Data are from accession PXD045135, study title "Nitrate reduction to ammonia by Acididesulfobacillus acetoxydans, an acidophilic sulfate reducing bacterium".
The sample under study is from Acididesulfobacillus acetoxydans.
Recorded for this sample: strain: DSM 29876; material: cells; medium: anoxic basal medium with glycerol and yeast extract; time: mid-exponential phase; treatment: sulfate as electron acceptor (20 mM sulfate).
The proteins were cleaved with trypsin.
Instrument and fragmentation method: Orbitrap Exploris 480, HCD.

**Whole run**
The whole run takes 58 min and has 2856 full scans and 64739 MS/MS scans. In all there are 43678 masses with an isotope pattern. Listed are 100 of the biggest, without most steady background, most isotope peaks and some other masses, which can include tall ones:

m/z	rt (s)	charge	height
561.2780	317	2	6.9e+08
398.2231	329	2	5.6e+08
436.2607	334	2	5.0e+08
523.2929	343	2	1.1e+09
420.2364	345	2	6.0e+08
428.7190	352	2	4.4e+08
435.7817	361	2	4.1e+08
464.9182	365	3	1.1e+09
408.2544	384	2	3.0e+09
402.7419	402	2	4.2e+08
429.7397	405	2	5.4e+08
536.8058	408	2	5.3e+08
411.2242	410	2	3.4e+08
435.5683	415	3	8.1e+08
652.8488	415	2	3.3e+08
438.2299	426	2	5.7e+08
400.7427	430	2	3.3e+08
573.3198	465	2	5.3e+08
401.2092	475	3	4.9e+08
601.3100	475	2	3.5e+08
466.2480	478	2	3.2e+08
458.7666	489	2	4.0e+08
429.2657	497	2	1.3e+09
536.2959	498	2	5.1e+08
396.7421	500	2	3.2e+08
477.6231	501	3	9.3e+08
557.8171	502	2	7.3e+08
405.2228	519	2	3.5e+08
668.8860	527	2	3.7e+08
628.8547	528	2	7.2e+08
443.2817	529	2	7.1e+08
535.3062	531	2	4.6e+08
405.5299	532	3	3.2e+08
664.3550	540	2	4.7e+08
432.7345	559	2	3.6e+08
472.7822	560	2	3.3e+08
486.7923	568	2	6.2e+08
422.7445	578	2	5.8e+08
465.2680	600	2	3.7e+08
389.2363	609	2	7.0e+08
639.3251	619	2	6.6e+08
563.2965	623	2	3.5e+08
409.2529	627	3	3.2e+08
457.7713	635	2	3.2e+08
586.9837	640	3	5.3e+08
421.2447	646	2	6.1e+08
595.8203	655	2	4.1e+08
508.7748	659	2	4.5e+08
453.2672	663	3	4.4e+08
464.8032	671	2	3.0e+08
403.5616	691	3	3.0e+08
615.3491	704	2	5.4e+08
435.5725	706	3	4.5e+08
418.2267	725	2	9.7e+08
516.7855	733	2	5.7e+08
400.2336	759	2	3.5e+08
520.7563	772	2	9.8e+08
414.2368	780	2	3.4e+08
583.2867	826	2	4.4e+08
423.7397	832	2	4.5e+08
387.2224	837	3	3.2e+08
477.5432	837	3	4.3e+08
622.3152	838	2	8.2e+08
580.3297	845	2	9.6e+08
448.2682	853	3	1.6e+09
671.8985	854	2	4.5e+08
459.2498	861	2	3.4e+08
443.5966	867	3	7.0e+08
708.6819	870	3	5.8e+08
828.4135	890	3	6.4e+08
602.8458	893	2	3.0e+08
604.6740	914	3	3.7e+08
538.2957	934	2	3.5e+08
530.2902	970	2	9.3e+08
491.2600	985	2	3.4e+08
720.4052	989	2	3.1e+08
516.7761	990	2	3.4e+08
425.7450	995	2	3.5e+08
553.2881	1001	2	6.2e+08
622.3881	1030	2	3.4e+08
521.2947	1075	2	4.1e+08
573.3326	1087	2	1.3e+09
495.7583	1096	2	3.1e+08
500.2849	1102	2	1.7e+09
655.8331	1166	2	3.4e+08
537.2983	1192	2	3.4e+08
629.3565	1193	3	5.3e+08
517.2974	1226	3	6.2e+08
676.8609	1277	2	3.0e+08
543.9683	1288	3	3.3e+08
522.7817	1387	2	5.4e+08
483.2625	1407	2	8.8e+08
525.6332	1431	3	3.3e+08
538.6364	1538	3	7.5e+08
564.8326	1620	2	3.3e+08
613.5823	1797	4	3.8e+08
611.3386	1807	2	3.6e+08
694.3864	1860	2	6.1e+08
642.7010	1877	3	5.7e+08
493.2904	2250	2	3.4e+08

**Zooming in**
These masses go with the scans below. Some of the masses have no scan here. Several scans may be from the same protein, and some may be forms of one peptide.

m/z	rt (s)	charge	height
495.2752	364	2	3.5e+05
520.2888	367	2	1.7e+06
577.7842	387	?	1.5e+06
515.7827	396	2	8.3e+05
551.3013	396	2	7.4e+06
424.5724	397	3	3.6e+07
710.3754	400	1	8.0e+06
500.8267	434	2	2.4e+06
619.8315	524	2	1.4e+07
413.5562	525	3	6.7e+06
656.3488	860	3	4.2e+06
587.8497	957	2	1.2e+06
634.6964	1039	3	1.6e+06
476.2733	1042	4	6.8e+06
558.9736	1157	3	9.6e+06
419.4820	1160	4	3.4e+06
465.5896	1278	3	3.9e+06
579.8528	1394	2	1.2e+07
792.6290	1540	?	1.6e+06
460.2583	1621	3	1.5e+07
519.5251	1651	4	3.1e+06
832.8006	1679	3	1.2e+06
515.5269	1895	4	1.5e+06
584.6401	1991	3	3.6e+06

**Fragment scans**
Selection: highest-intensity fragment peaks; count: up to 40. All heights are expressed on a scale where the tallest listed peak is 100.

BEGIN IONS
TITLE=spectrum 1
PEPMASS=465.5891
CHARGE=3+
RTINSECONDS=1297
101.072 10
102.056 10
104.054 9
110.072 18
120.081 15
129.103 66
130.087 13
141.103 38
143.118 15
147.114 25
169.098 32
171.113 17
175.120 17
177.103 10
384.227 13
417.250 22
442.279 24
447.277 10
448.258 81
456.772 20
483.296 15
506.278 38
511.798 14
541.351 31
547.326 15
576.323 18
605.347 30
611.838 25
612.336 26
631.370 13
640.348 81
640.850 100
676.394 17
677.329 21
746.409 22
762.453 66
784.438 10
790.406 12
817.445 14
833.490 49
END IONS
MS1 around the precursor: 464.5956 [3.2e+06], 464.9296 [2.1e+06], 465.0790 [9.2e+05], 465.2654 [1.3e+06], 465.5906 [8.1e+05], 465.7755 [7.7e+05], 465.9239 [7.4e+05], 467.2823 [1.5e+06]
Likeliest peptide: GFKSEQIVAM(ox)LR (high, 90%)
Peaks accounted for: 506.278 = y4, 541.351 = y5-CH4SO, 605.347 = y5, 442.279 = y4-CH4SO, 677.329 = b6, 175.120 = y1, 120.081 = Imm-F, 790.406 = b7, 102.056 = Imm-E, 101.072 = Imm-Q, 177.103 = a2, 104.054 = Imm-M

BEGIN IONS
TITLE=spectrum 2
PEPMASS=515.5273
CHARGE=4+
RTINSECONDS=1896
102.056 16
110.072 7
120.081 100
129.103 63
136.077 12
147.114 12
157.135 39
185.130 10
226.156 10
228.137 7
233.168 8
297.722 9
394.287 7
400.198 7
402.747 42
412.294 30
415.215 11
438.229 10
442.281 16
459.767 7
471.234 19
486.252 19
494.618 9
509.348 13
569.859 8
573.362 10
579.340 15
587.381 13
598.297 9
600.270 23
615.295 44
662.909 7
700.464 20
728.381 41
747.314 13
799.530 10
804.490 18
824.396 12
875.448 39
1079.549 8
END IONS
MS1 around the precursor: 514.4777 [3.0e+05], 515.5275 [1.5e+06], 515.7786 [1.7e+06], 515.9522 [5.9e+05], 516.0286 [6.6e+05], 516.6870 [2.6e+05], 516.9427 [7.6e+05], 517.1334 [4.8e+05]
Likeliest peptide: ALKVPLNEDGFFLEAHMK (very high, 99%)
Peaks accounted for: 120.081 = Imm-F, 129.103 = y1-H2O, 615.295 = y5, 728.381 = y6, 875.448 = y7, 157.135 = a2, 412.294 = b4, 486.252 = y4, 102.056 = Imm-E, 509.348 = b5, 147.114 = y1, 824.396 = y14²⁺, 415.215 = y3, 438.229 = y7²⁺, 185.130 = b2, 1079.549 = y9, 110.072 = Imm-H, 228.137 = int. LN, 394.287 = b4-H2O
Apparently also in the isolation window: RGDAAEM(ox)VLVELVK, charge 3, m/z 515.95; its peaks: 400.198 = b4, 471.234 = b5, 587.381 = y5, 700.464 = y6, 747.314 = b7, 799.530 = y7

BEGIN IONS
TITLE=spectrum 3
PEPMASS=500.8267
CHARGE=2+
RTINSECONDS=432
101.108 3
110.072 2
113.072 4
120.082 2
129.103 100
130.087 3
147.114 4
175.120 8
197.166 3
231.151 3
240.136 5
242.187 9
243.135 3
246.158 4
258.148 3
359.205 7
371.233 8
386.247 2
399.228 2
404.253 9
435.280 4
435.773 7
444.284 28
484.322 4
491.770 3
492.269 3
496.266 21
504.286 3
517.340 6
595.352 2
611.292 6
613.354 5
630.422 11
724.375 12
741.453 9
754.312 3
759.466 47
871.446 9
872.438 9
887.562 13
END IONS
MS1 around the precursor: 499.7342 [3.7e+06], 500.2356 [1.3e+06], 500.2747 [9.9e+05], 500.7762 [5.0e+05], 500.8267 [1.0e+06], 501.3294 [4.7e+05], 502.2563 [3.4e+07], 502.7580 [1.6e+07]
Likeliest peptide: IKELIKEK (very high, 99%)
Peaks accounted for: 129.103 = y1-H2O, 759.466 = y6, 444.284 = y7²⁺, 887.562 = y7, 630.422 = y5, 741.453 = y6-H2O, 404.253 = y3, 242.187 = b2, 371.233 = b3, 435.773 = y7-NH3²⁺, 517.340 = y4, 147.114 = y1, 435.280 = y7-H2O²⁺, 258.148 = y2-H2O, 101.108 = Imm-K, 243.135 = int. EL, 130.087 = y1-NH3, 386.247 = y3-H2O
Apparently also in the isolation window: KFLDHPSR, charge 2, m/z 500.28; its peaks: 175.120 = y1, 359.205 = y3, 496.266 = y4, 504.286 = b4, 611.292 = y5, 724.375 = y6, 871.446 = y7

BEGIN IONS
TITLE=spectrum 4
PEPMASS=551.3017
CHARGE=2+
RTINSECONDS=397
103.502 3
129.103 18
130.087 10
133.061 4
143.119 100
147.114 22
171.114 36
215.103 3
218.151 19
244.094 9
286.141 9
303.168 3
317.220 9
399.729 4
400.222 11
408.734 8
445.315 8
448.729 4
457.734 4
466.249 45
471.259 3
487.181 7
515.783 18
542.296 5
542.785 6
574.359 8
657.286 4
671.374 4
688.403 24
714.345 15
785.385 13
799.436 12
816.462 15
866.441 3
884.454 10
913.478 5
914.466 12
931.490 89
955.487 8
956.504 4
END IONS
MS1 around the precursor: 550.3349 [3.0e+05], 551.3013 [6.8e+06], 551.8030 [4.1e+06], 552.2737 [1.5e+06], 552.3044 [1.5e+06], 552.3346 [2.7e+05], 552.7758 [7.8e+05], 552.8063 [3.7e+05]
Likeliest peptide: AVDQNEKVAK (very high, 99%)
Peaks accounted for: 143.119 = a2, 931.490 = y8, 466.249 = y8²⁺, 171.114 = b2, 688.403 = y6, 147.114 = y1, 218.151 = y2, 129.103 = y1-H2O, 515.783 = y9²⁺, 816.462 = y7, 785.385 = b7, 799.436 = y7-NH3, 914.466 = y8-NH3, 400.222 = y7-NH3²⁺, 884.454 = b8, 130.087 = y1-NH3, 244.094 = int. DQ, 317.220 = y3, 286.141 = b3, 408.734 = y7²⁺, 445.315 = y4, 955.487 = b9, 574.359 = y5, 487.181 = int. DQNE, 542.785 = precursor-NH3²⁺, 913.478 = y8-H2O, 542.296 = precursor-H2O²⁺, 657.286 = b6, 399.729 = y7-H2O²⁺, 457.734 = y8-NH3²⁺, 671.374 = y6-NH3, 471.259 = int. NEKV, 215.103 = int. VD, 866.441 = b8-H2O

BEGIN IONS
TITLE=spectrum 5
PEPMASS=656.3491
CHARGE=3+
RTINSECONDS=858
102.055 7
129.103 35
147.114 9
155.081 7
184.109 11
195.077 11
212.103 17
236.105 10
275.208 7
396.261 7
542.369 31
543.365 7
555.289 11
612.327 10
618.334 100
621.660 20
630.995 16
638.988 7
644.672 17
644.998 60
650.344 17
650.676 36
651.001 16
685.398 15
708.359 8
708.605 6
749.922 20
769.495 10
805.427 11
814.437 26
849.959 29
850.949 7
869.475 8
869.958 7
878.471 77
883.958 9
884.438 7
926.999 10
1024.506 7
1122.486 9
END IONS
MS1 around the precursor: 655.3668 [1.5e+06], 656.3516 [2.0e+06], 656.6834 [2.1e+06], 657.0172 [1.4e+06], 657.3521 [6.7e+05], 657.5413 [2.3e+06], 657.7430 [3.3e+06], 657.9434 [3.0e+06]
Likeliest peptide: NPGAEESRDLEINPGLKK (very high, 99%)
Peaks accounted for: 618.334 = y17³⁺, 878.471 = y16²⁺, 650.676 = precursor-NH3³⁺, 129.103 = y1-H2O, 542.369 = y5, 849.959 = y15²⁺, 814.437 = y14²⁺, 749.922 = y13²⁺, 212.103 = b2, 650.344 = precursor-H2O³⁺, 685.398 = y12²⁺, 184.109 = a2, 195.077 = b2-NH3, 805.427 = y14-H2O²⁺, 769.495 = y7, 926.999 = y17²⁺, 147.114 = y1, 396.261 = int. PGLK, 869.958 = y16-NH3²⁺, 275.208 = y2, 102.055 = Imm-E, 155.081 = int. PG

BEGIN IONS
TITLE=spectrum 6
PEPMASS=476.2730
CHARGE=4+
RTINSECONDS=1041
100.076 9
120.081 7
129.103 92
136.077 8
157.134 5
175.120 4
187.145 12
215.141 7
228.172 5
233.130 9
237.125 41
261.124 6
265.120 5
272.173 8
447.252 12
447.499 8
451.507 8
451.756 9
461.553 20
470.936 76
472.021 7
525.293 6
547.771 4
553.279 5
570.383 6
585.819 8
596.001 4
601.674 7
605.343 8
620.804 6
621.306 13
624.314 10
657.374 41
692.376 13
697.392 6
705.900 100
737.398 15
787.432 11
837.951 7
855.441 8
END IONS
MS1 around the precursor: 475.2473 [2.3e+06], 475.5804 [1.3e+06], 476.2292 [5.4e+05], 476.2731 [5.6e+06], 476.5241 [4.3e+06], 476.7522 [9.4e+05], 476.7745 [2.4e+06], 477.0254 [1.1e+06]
Likeliest peptide: VKTYPPERDVFGLKPR (very high, 99%)
Peaks accounted for: 705.900 = y12²⁺, 470.936 = y12³⁺, 657.374 = y11²⁺, 237.125 = int. TY-CO, 787.432 = y13²⁺, 233.130 = int. YP-CO, 451.756 = y15⁴⁺ 13C, 451.507 = y15⁴⁺, 272.173 = y2, 136.077 = Imm-Y, 120.081 = Imm-F, 472.021 = precursor-NH3⁴⁺, 601.674 = y15³⁺, 837.951 = y14²⁺, 261.124 = int. YP, 525.293 = y13³⁺, 697.392 = y12-NH3²⁺, 265.120 = int. TY, 228.172 = b2, 175.120 = y1

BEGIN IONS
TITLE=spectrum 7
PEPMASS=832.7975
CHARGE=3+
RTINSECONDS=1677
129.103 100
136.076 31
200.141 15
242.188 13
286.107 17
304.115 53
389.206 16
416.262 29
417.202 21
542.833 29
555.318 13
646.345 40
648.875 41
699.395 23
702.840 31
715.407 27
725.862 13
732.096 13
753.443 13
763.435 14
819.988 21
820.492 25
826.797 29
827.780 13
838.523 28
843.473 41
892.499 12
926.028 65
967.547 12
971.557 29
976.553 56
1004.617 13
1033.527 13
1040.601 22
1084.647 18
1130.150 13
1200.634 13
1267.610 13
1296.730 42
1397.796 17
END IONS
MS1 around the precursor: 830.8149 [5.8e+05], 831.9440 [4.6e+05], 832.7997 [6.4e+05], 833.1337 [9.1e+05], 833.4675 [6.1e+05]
Likeliest peptide: STDLKTPDLKTPDLKQALDLAGR (very high, 99%)
Peaks accounted for: 926.028 = y17²⁺, 976.553 = y18²⁺, 304.115 = b3, 1296.730 = y12, 843.473 = y8, 648.875 = y12²⁺, 646.345 = b6, 542.833 = y10²⁺, 971.557 = y9, 826.797 = precursor-H2O³⁺, 416.262 = y4, 715.407 = y7, 820.492 = y15²⁺ 13C, 699.395 = y13²⁺, 1040.601 = y19²⁺, 819.988 = y15²⁺, 417.202 = b4, 1084.647 = y10, 1397.796 = y13, 286.107 = b3-H2O, 389.206 = a4, 763.435 = y14²⁺, 242.188 = int. LK, 1200.634 = b11, 555.318 = int. PDLKT, 967.547 = y18-H2O²⁺

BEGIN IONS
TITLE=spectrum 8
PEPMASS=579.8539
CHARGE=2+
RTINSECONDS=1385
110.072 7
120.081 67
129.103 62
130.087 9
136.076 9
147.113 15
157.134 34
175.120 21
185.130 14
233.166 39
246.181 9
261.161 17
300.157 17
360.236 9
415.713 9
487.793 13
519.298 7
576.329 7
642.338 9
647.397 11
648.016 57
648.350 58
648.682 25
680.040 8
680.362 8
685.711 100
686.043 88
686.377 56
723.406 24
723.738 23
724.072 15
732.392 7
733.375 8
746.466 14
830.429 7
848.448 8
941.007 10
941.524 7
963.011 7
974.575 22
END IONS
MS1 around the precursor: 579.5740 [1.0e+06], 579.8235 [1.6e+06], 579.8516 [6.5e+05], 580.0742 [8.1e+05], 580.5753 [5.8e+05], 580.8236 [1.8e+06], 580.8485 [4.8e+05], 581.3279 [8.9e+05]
Likeliest peptide: AIDLVKMAVAK (very high, 99%)
Peaks accounted for: 129.103 = y1-H2O, 157.134 = a2, 974.575 = y9, 300.157 = b3, 147.113 = y1, 746.466 = y7, 185.130 = b2, 487.793 = y9²⁺, 647.397 = y6, 130.087 = y1-NH3, 519.298 = y5

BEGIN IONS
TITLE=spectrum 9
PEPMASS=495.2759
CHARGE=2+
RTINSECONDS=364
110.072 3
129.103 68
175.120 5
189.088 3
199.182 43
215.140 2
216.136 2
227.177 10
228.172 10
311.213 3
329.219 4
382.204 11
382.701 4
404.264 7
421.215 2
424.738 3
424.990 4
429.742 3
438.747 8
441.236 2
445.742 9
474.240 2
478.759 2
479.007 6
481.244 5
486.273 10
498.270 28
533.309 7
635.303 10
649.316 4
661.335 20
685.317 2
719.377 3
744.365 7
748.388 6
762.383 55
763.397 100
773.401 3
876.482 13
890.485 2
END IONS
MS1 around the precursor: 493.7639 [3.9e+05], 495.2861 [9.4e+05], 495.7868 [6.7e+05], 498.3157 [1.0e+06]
Likeliest peptide: VKTYPPER (very high, 99%)
Peaks accounted for: 762.383 = y6, 498.270 = y4, 661.335 = y5, 486.273 = precursor-H2O²⁺, 228.172 = b2, 445.742 = y7²⁺, 744.365 = y6-H2O, 175.120 = y1, 481.244 = y4-NH3, 329.219 = b3, 311.213 = b3-H2O, 890.485 = y7
Apparently also in the isolation window: IITEETRK, charge 2, m/z 495.29; its peaks: 227.177 = b2, 404.264 = y3, 533.309 = y4, 763.397 = y6, 876.482 = y7

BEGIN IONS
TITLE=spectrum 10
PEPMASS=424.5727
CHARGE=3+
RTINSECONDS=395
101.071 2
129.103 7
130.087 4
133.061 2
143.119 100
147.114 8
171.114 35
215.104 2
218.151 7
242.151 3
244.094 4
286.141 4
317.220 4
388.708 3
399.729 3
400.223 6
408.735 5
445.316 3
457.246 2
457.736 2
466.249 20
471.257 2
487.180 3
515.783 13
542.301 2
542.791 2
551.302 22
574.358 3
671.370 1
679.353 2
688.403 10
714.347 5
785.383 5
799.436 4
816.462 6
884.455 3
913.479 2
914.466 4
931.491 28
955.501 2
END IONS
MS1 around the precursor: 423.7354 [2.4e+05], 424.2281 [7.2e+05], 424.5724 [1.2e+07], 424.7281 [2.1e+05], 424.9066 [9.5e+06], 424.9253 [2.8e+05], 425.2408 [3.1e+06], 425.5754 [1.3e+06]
Against scan 4, the neutral mass is about 170.11 Da heavier. The two peak together, so the shorter may have broken off the longer in the ion source. Recurring here: that scan's y4, y5, y6, y7, y7²⁺, y8, y8²⁺ and y9²⁺.
Likeliest peptide: AVAVDQNEKVAK (very high, 99%)
Peaks accounted for: 143.119 = a2, 171.114 = b2, 931.491 = y8, 551.302 = y10²⁺, 466.249 = y8²⁺, 515.783 = y9²⁺, 688.403 = y6, 147.114 = y1, 129.103 = y1-H2O, 218.151 = y2, 816.462 = y7, 400.223 = y7-NH3²⁺, 408.735 = y7²⁺, 244.094 = int. DQ, 914.466 = y8-NH3, 130.087 = y1-NH3, 799.436 = y7-NH3, 317.220 = y3, 286.141 = int. AVD, 445.316 = y4, 399.729 = y7-H2O²⁺, 242.151 = b3, 574.358 = y5, 487.180 = int. DQNE, 457.736 = y8-NH3²⁺, 913.479 = y8-H2O, 215.104 = int. VD, 542.791 = y10-NH3²⁺, 471.257 = int. NEKV, 542.301 = y10-H2O²⁺, 101.071 = Imm-Q, 457.246 = y8-H2O²⁺, 671.370 = y6-NH3

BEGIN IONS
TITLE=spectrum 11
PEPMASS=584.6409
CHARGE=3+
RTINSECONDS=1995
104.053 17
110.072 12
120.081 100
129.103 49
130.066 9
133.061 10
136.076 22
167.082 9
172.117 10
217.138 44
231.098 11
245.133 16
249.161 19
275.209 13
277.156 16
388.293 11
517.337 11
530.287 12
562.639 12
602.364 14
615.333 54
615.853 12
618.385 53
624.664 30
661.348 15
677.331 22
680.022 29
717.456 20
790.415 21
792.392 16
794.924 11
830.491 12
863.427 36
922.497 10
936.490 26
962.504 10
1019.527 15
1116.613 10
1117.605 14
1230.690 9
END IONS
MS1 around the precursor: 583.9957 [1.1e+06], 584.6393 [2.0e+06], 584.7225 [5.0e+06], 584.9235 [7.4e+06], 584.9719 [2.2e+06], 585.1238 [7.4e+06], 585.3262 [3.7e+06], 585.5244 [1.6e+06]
Compared with scan 1, this peptide measures about 357.16 Da heavier. Shared peaks include that scan's b6 and b7. Shifted by that mass: that scan's y4 to 863.427 (y7 here), y5 to 962.504 (y8 here).
Likeliest peptide: GFKSEQIVAMLRQMN (high, 90%)
Peaks accounted for: 120.081 = Imm-F, 863.427 = y7, 677.331 = b6, 790.415 = b7, 104.053 = Imm-M, 792.392 = y6, 661.348 = y5, 133.061 = y1, 962.504 = y8

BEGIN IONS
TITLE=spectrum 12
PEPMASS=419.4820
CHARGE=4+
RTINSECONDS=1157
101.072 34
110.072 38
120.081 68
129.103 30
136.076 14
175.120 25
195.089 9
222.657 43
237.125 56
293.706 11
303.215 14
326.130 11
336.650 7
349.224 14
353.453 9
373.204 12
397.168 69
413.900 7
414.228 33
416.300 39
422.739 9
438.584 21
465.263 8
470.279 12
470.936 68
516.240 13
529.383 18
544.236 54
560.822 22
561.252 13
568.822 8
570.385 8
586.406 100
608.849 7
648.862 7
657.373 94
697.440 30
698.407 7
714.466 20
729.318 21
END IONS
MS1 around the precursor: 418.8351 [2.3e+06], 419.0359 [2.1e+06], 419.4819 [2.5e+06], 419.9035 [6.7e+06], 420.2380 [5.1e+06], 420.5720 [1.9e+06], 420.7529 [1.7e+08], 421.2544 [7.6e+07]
Compared with scan 6, the neutral mass is about 227.16 Da lighter. Shared peaks include scan 6's y1, y11²⁺ and y12³⁺.
Likeliest peptide: TYPPERDVFGLKPR (high, 90%)
Peaks accounted for: 657.373 = y11²⁺, 120.081 = Imm-F, 470.936 = y12³⁺, 237.125 = a2, 175.120 = y1, 438.584 = y11³⁺, 136.076 = Imm-Y, 353.453 = y12⁴⁺, 608.849 = y10²⁺, 648.862 = y11-NH3²⁺
Apparently also in the isolation window: HGMAFQGLLKR, charge 3, m/z 419.90; its peaks: 195.089 = b2, 303.215 = y2, 326.130 = b3, 397.168 = b4, 416.300 = y3, 529.383 = y4, 544.236 = b5, 586.406 = y5, 714.466 = y6, 729.318 = b7

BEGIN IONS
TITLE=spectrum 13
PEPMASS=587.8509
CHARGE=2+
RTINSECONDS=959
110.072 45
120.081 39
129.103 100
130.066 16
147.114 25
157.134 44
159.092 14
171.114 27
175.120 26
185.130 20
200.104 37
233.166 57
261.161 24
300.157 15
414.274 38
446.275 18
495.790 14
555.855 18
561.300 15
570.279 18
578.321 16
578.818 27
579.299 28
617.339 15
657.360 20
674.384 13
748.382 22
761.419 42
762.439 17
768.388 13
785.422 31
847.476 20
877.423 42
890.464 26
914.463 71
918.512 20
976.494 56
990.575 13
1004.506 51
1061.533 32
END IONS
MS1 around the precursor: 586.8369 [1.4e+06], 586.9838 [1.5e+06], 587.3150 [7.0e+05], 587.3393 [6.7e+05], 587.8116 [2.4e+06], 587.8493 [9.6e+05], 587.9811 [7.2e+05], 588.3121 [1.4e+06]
Compared with scan 8, the neutral mass is about 15.99 Da heavier. Recurring here: that scan's b2, b3 and y1. Shifted by that mass, divided by the ion's charge: scan 8's y9 to 990.575, y9²⁺ to 495.790.
Likeliest peptide: AIDLVKM(ox)AVAK (high, 90%)
Peaks accounted for: 129.103 = y1-H2O, 157.134 = a2, 147.114 = y1, 185.130 = b2, 555.855 = precursor-CH4SO²⁺, 300.157 = b3, 495.790 = y9²⁺, 990.575 = y9

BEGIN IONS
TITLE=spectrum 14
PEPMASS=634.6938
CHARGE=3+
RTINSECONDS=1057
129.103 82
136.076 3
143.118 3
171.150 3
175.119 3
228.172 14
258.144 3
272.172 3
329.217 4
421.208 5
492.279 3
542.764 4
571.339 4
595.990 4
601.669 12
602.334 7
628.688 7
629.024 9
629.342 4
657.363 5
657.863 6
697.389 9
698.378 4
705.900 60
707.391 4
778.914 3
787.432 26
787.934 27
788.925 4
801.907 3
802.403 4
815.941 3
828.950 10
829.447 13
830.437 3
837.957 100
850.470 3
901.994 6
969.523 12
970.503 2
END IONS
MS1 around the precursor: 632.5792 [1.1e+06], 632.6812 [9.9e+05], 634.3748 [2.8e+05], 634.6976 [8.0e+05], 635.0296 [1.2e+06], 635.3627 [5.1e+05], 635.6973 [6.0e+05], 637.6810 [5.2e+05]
Same neutral mass as scan 6, in a different charge state and at about the same time. The peaks in common include that scan's b2, y1, y2, y11²⁺, y12²⁺, y13²⁺, y14²⁺ and y15³⁺.
Likeliest peptide: VKTYPPERDVFGLKPR (high, 90%)
Peaks accounted for: 837.957 = y14²⁺, 705.900 = y12²⁺, 787.934 = y13²⁺ 13C, 787.432 = y13²⁺, 228.172 = b2, 829.447 = y14-NH3²⁺, 601.669 = y15³⁺, 828.950 = y14-H2O²⁺, 697.389 = y12-NH3²⁺, 629.024 = precursor-NH3³⁺, 628.688 = precursor-H2O³⁺, 901.994 = y15²⁺, 657.863 = y11²⁺ 13C, 657.363 = y11²⁺, 329.217 = b3, 492.279 = b4, 815.941 = b14²⁺, 778.914 = y13-NH3²⁺, 175.119 = y1, 136.076 = Imm-Y, 272.172 = y2

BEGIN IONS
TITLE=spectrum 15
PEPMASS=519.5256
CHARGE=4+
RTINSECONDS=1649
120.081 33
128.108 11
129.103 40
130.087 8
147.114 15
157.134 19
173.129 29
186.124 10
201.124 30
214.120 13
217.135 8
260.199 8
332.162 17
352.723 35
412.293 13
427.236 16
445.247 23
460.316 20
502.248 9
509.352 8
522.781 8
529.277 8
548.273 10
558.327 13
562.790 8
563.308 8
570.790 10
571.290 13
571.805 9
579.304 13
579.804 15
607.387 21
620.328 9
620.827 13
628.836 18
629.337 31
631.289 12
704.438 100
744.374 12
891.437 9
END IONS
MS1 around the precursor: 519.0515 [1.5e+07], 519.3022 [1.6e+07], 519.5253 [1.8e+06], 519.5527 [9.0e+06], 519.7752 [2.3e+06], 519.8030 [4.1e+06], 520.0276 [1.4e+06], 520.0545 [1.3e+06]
Against scan 2, the neutral mass is about 15.99 Da heavier. Shared peaks include that scan's b4, b5 and y1. Shifted by that mass: scan 2's y4 to 502.248, y5 to 631.289, y6 to 744.374, y7 to 891.437.
Likeliest peptide: ALKVPLNEDGFFLEAHM(ox)K (high, 90%)
Peaks accounted for: 129.103 = y1-H2O, 120.081 = Imm-F, 157.134 = a2, 147.114 = y1, 412.293 = b4, 744.374 = y6, 631.289 = y5, 548.273 = y9²⁺, 502.248 = y4, 891.437 = y7, 130.087 = y1-NH3, 509.352 = b5

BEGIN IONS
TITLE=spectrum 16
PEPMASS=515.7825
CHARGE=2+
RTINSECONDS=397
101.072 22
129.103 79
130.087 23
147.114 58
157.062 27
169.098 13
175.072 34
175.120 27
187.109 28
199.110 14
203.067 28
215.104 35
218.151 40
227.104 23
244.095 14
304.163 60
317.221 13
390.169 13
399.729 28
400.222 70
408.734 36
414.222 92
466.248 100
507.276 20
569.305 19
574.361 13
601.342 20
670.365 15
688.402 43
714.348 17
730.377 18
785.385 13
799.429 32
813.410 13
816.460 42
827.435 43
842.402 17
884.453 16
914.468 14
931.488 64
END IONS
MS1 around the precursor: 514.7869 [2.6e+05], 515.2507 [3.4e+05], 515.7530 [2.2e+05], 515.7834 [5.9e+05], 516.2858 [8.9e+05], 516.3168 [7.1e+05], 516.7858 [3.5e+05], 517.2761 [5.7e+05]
Against scan 4, this peptide measures about 71.04 Da lighter. The two peak together, so the shorter may have broken off the longer in the ion source. Shared peaks include that scan's y2, y3, y5, y6, y7, y7²⁺, y8 and y8²⁺. Shifted by that mass: scan 4's b3 to 215.104 (b2 here), b7 to 714.348 (b6 here), b8 to 813.410 (b7 here), b9 to 884.453 (b8 here).
Likeliest peptide: VDQNEKVAK (very high, 99%)
Peaks accounted for: 466.248 = y8²⁺, 129.103 = y1-H2O, 400.222 = y7-NH3²⁺, 931.488 = y8, 147.114 = y1, 688.402 = y6, 816.460 = y7, 218.151 = y2, 408.734 = y7²⁺, 215.104 = b2, 799.429 = y7-NH3, 187.109 = a2, 399.729 = y7-H2O²⁺, 130.087 = y1-NH3, 101.072 = Imm-Q, 714.348 = b6, 884.453 = b8, 244.095 = int. DQ, 914.468 = y8-NH3, 813.410 = b7, 574.361 = y5, 317.221 = y3

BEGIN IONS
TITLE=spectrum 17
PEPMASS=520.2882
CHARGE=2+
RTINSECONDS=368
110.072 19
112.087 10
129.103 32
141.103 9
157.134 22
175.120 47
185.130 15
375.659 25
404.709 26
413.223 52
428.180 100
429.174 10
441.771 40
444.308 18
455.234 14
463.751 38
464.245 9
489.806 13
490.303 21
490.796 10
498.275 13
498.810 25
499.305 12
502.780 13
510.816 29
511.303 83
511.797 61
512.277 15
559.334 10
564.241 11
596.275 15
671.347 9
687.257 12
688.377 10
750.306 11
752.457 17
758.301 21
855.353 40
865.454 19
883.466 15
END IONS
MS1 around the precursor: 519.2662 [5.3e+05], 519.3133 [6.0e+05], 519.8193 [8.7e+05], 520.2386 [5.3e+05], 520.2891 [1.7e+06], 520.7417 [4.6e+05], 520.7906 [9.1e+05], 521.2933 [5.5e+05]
Likeliest peptide: LTHEDLRR (very high, 99%)
Peaks accounted for: 413.223 = y6²⁺, 175.120 = y1, 463.751 = y7²⁺, 404.709 = y6-NH3²⁺, 110.072 = Imm-H, 865.454 = b7, 444.308 = y3, 596.275 = b5, 455.234 = y7-NH3²⁺, 112.087 = Imm-R-NH3, 559.334 = y4, 688.377 = y5, 671.347 = y5-NH3
Apparently also in the isolation window: IAPAEEHGES, charge 2, m/z 520.24; its peaks: 185.130 = b2, 429.174 = y4, 687.257 = y6, 758.301 = y7, 855.353 = y8

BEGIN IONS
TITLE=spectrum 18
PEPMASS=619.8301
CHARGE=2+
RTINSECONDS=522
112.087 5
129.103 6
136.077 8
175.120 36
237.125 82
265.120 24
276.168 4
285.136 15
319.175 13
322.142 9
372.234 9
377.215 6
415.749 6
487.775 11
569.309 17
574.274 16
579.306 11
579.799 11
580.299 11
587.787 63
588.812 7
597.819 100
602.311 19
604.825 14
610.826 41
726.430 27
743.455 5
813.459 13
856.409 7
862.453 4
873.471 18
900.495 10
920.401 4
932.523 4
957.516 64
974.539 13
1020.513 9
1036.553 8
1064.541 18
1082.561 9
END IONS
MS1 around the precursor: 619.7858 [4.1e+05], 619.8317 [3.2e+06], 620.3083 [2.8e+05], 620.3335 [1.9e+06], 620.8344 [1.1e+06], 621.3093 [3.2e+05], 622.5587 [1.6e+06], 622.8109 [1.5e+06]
Likeliest peptide: TYGSSPIRTTR (very high, 99%)
Peaks accounted for: 237.125 = a2, 957.516 = y9-NH3, 610.826 = precursor-H2O²⁺, 175.120 = y1, 726.430 = y6-NH3, 265.120 = b2, 1064.541 = b10, 569.309 = y10²⁺, 974.539 = y9, 813.459 = y7-NH3, 487.775 = y9²⁺, 900.495 = y8-NH3, 322.142 = b3, 372.234 = y6²⁺, 136.077 = Imm-Y, 1036.553 = a10, 377.215 = y3, 415.749 = y7²⁺, 743.455 = y6, 112.087 = Imm-R-NH3, 276.168 = y2, 862.453 = b8

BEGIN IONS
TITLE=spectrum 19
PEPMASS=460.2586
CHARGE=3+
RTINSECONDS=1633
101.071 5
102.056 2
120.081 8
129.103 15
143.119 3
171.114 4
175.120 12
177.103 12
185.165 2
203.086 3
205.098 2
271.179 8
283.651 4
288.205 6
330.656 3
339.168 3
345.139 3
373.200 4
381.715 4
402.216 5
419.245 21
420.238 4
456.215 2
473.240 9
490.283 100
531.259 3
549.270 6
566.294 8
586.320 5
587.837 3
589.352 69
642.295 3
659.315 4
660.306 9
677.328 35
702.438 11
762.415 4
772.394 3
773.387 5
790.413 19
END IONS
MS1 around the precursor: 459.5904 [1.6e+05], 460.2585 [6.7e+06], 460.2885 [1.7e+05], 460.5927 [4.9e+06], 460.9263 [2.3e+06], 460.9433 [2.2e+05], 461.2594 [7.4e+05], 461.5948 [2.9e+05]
Relative to scan 1, the neutral mass is about 15.99 Da lighter. Recurring here: scan 1's b6, b7 and y1. Moved by the same mass: that scan's y4 to 490.283, y5 to 589.352.
Likeliest peptide: GFKSEQIVAMLR (very high, 99%)
Peaks accounted for: 490.283 = y4, 589.352 = y5, 677.328 = b6, 419.245 = y3, 790.413 = b7, 175.120 = y1, 177.103 = a2, 702.438 = y6, 660.306 = b6-NH3, 473.240 = int. KSEQ, 271.179 = y2-NH3, 120.081 = Imm-F, 549.270 = b5, 288.205 = y2, 773.387 = b7-NH3, 402.216 = b4-H2O, 101.071 = Imm-Q, 659.315 = b6-H2O, 171.114 = int. VA, 762.415 = a7, 345.139 = int. SEQ, 339.168 = b6²⁺, 143.119 = int. VA-CO, 531.259 = b5-H2O, 587.837 = y10²⁺, 203.086 = int. AM, 330.656 = b6-NH3²⁺, 205.098 = b2, 102.056 = Imm-E

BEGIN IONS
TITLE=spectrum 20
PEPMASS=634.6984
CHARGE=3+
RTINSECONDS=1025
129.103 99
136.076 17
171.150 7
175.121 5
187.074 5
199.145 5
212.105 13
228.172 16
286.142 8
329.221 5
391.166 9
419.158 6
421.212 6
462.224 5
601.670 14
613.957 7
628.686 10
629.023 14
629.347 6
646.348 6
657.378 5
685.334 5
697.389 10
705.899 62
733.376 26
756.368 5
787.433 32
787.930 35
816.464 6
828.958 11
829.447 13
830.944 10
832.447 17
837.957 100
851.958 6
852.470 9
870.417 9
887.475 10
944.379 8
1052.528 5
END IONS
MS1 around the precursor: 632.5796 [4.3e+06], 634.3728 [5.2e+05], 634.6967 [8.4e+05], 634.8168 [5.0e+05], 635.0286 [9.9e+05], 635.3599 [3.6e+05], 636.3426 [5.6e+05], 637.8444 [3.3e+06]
The same neutral mass as scan 6, at another charge and at about the same time. The peaks in common include scan 6's b2, y1, y11²⁺, y12²⁺, y13²⁺, y14²⁺ and y15³⁺.
Likeliest peptide: VKTYPPERDVFGLKPR (high, 90%)
Peaks accounted for: 837.957 = y14²⁺, 705.899 = y12²⁺, 787.930 = y13²⁺ 13C, 787.433 = y13²⁺, 136.076 = Imm-Y, 228.172 = b2, 601.670 = y15³⁺, 629.023 = precursor-NH3³⁺, 829.447 = y14-NH3²⁺, 828.958 = y14-H2O²⁺, 628.686 = precursor-H2O³⁺, 697.389 = y12-NH3²⁺, 175.121 = y1, 329.221 = b3, 657.378 = y11²⁺

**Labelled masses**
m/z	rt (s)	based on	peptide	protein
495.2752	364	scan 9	VKTYPPER	Dihydroprymidine dehydrogenase domain II, 4Fe-4S cluster (A0A8S0WRH5)
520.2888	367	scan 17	LTHEDLRR	bis(5'-nucleosyl)-tetraphosphatase (symmetrical) (A0A8S0Y1B5)
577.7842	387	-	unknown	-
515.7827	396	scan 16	VDQNEKVAK	Dihydroprymidine dehydrogenase domain II, 4Fe-4S cluster (A0A8S0WRH5)
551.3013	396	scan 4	AVDQNEKVAK	Dihydroprymidine dehydrogenase domain II, 4Fe-4S cluster (A0A8S0WRH5)
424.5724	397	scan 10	AVAVDQNEKVAK	Dihydroprymidine dehydrogenase domain II, 4Fe-4S cluster (A0A8S0WRH5)
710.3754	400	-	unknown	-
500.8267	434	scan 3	IKELIKEK	Dihydroprymidine dehydrogenase domain II, 4Fe-4S cluster (A0A8S0WRH5)
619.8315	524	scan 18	TYGSSPIRTTR	Dihydroprymidine dehydrogenase domain II, 4Fe-4S cluster (A0A8S0WRH5)
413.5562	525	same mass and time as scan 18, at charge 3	TYGSSPIRTTR	Dihydroprymidine dehydrogenase domain II, 4Fe-4S cluster (A0A8S0WRH5)
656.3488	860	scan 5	NPGAEESRDLEINPGLKK	bis(5'-nucleosyl)-tetraphosphatase (symmetrical) (A0A8S0Y1B5)
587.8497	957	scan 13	AIDLVKM(ox)AVAK	Dihydroprymidine dehydrogenase domain II, 4Fe-4S cluster (A0A8S0WRH5)
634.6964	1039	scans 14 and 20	VKTYPPERDVFGLKPR	Dihydroprymidine dehydrogenase domain II, 4Fe-4S cluster (A0A8S0WRH5)
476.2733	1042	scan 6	VKTYPPERDVFGLKPR	Dihydroprymidine dehydrogenase domain II, 4Fe-4S cluster (A0A8S0WRH5)
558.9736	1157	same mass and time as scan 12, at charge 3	TYPPERDVFGLKPR	Dihydroprymidine dehydrogenase domain II, 4Fe-4S cluster (A0A8S0WRH5)
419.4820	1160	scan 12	TYPPERDVFGLKPR	Dihydroprymidine dehydrogenase domain II, 4Fe-4S cluster (A0A8S0WRH5)
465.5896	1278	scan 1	GFKSEQIVAM(ox)LR	Dihydroprymidine dehydrogenase domain II, 4Fe-4S cluster (A0A8S0WRH5)
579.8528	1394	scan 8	AIDLVKMAVAK	Dihydroprymidine dehydrogenase domain II, 4Fe-4S cluster (A0A8S0WRH5)
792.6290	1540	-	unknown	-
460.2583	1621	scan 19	GFKSEQIVAMLR	Dihydroprymidine dehydrogenase domain II, 4Fe-4S cluster (A0A8S0WRH5)
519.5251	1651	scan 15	ALKVPLNEDGFFLEAHM(ox)K	Dihydroprymidine dehydrogenase domain II, 4Fe-4S cluster (A0A8S0WRH5)
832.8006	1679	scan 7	STDLKTPDLKTPDLKQALDLAGR	bis(5'-nucleosyl)-tetraphosphatase (symmetrical) (A0A8S0Y1B5)
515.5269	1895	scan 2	ALKVPLNEDGFFLEAHMK	Dihydroprymidine dehydrogenase domain II, 4Fe-4S cluster (A0A8S0WRH5)
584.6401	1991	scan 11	GFKSEQIVAMLRQMN	Dihydroprymidine dehydrogenase domain II, 4Fe-4S cluster (A0A8S0WRH5)

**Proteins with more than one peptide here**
- Scans 1, 2, 3, 4, 6, 8, 9, 10, 11, 12, 13, 14, 15, 16, 18, 19 and 20: 12 peptides of Dihydroprymidine dehydrogenase domain II, 4Fe-4S cluster (DEACI_4127, A0A8S0WRH5). These scans cover residues 853-863, 906-921, 970-977, 1034-1044, 1330-1347, 1421-1432 and 1457-1471 of its 1471 residues.
- Scans 5, 7 and 17: 3 peptides of bis(5'-nucleosyl)-tetraphosphatase (symmetrical) (DEACI_0017, A0A8S0Y1B5). These scans cover residues 12-52 and 218-225 of its 231 residues.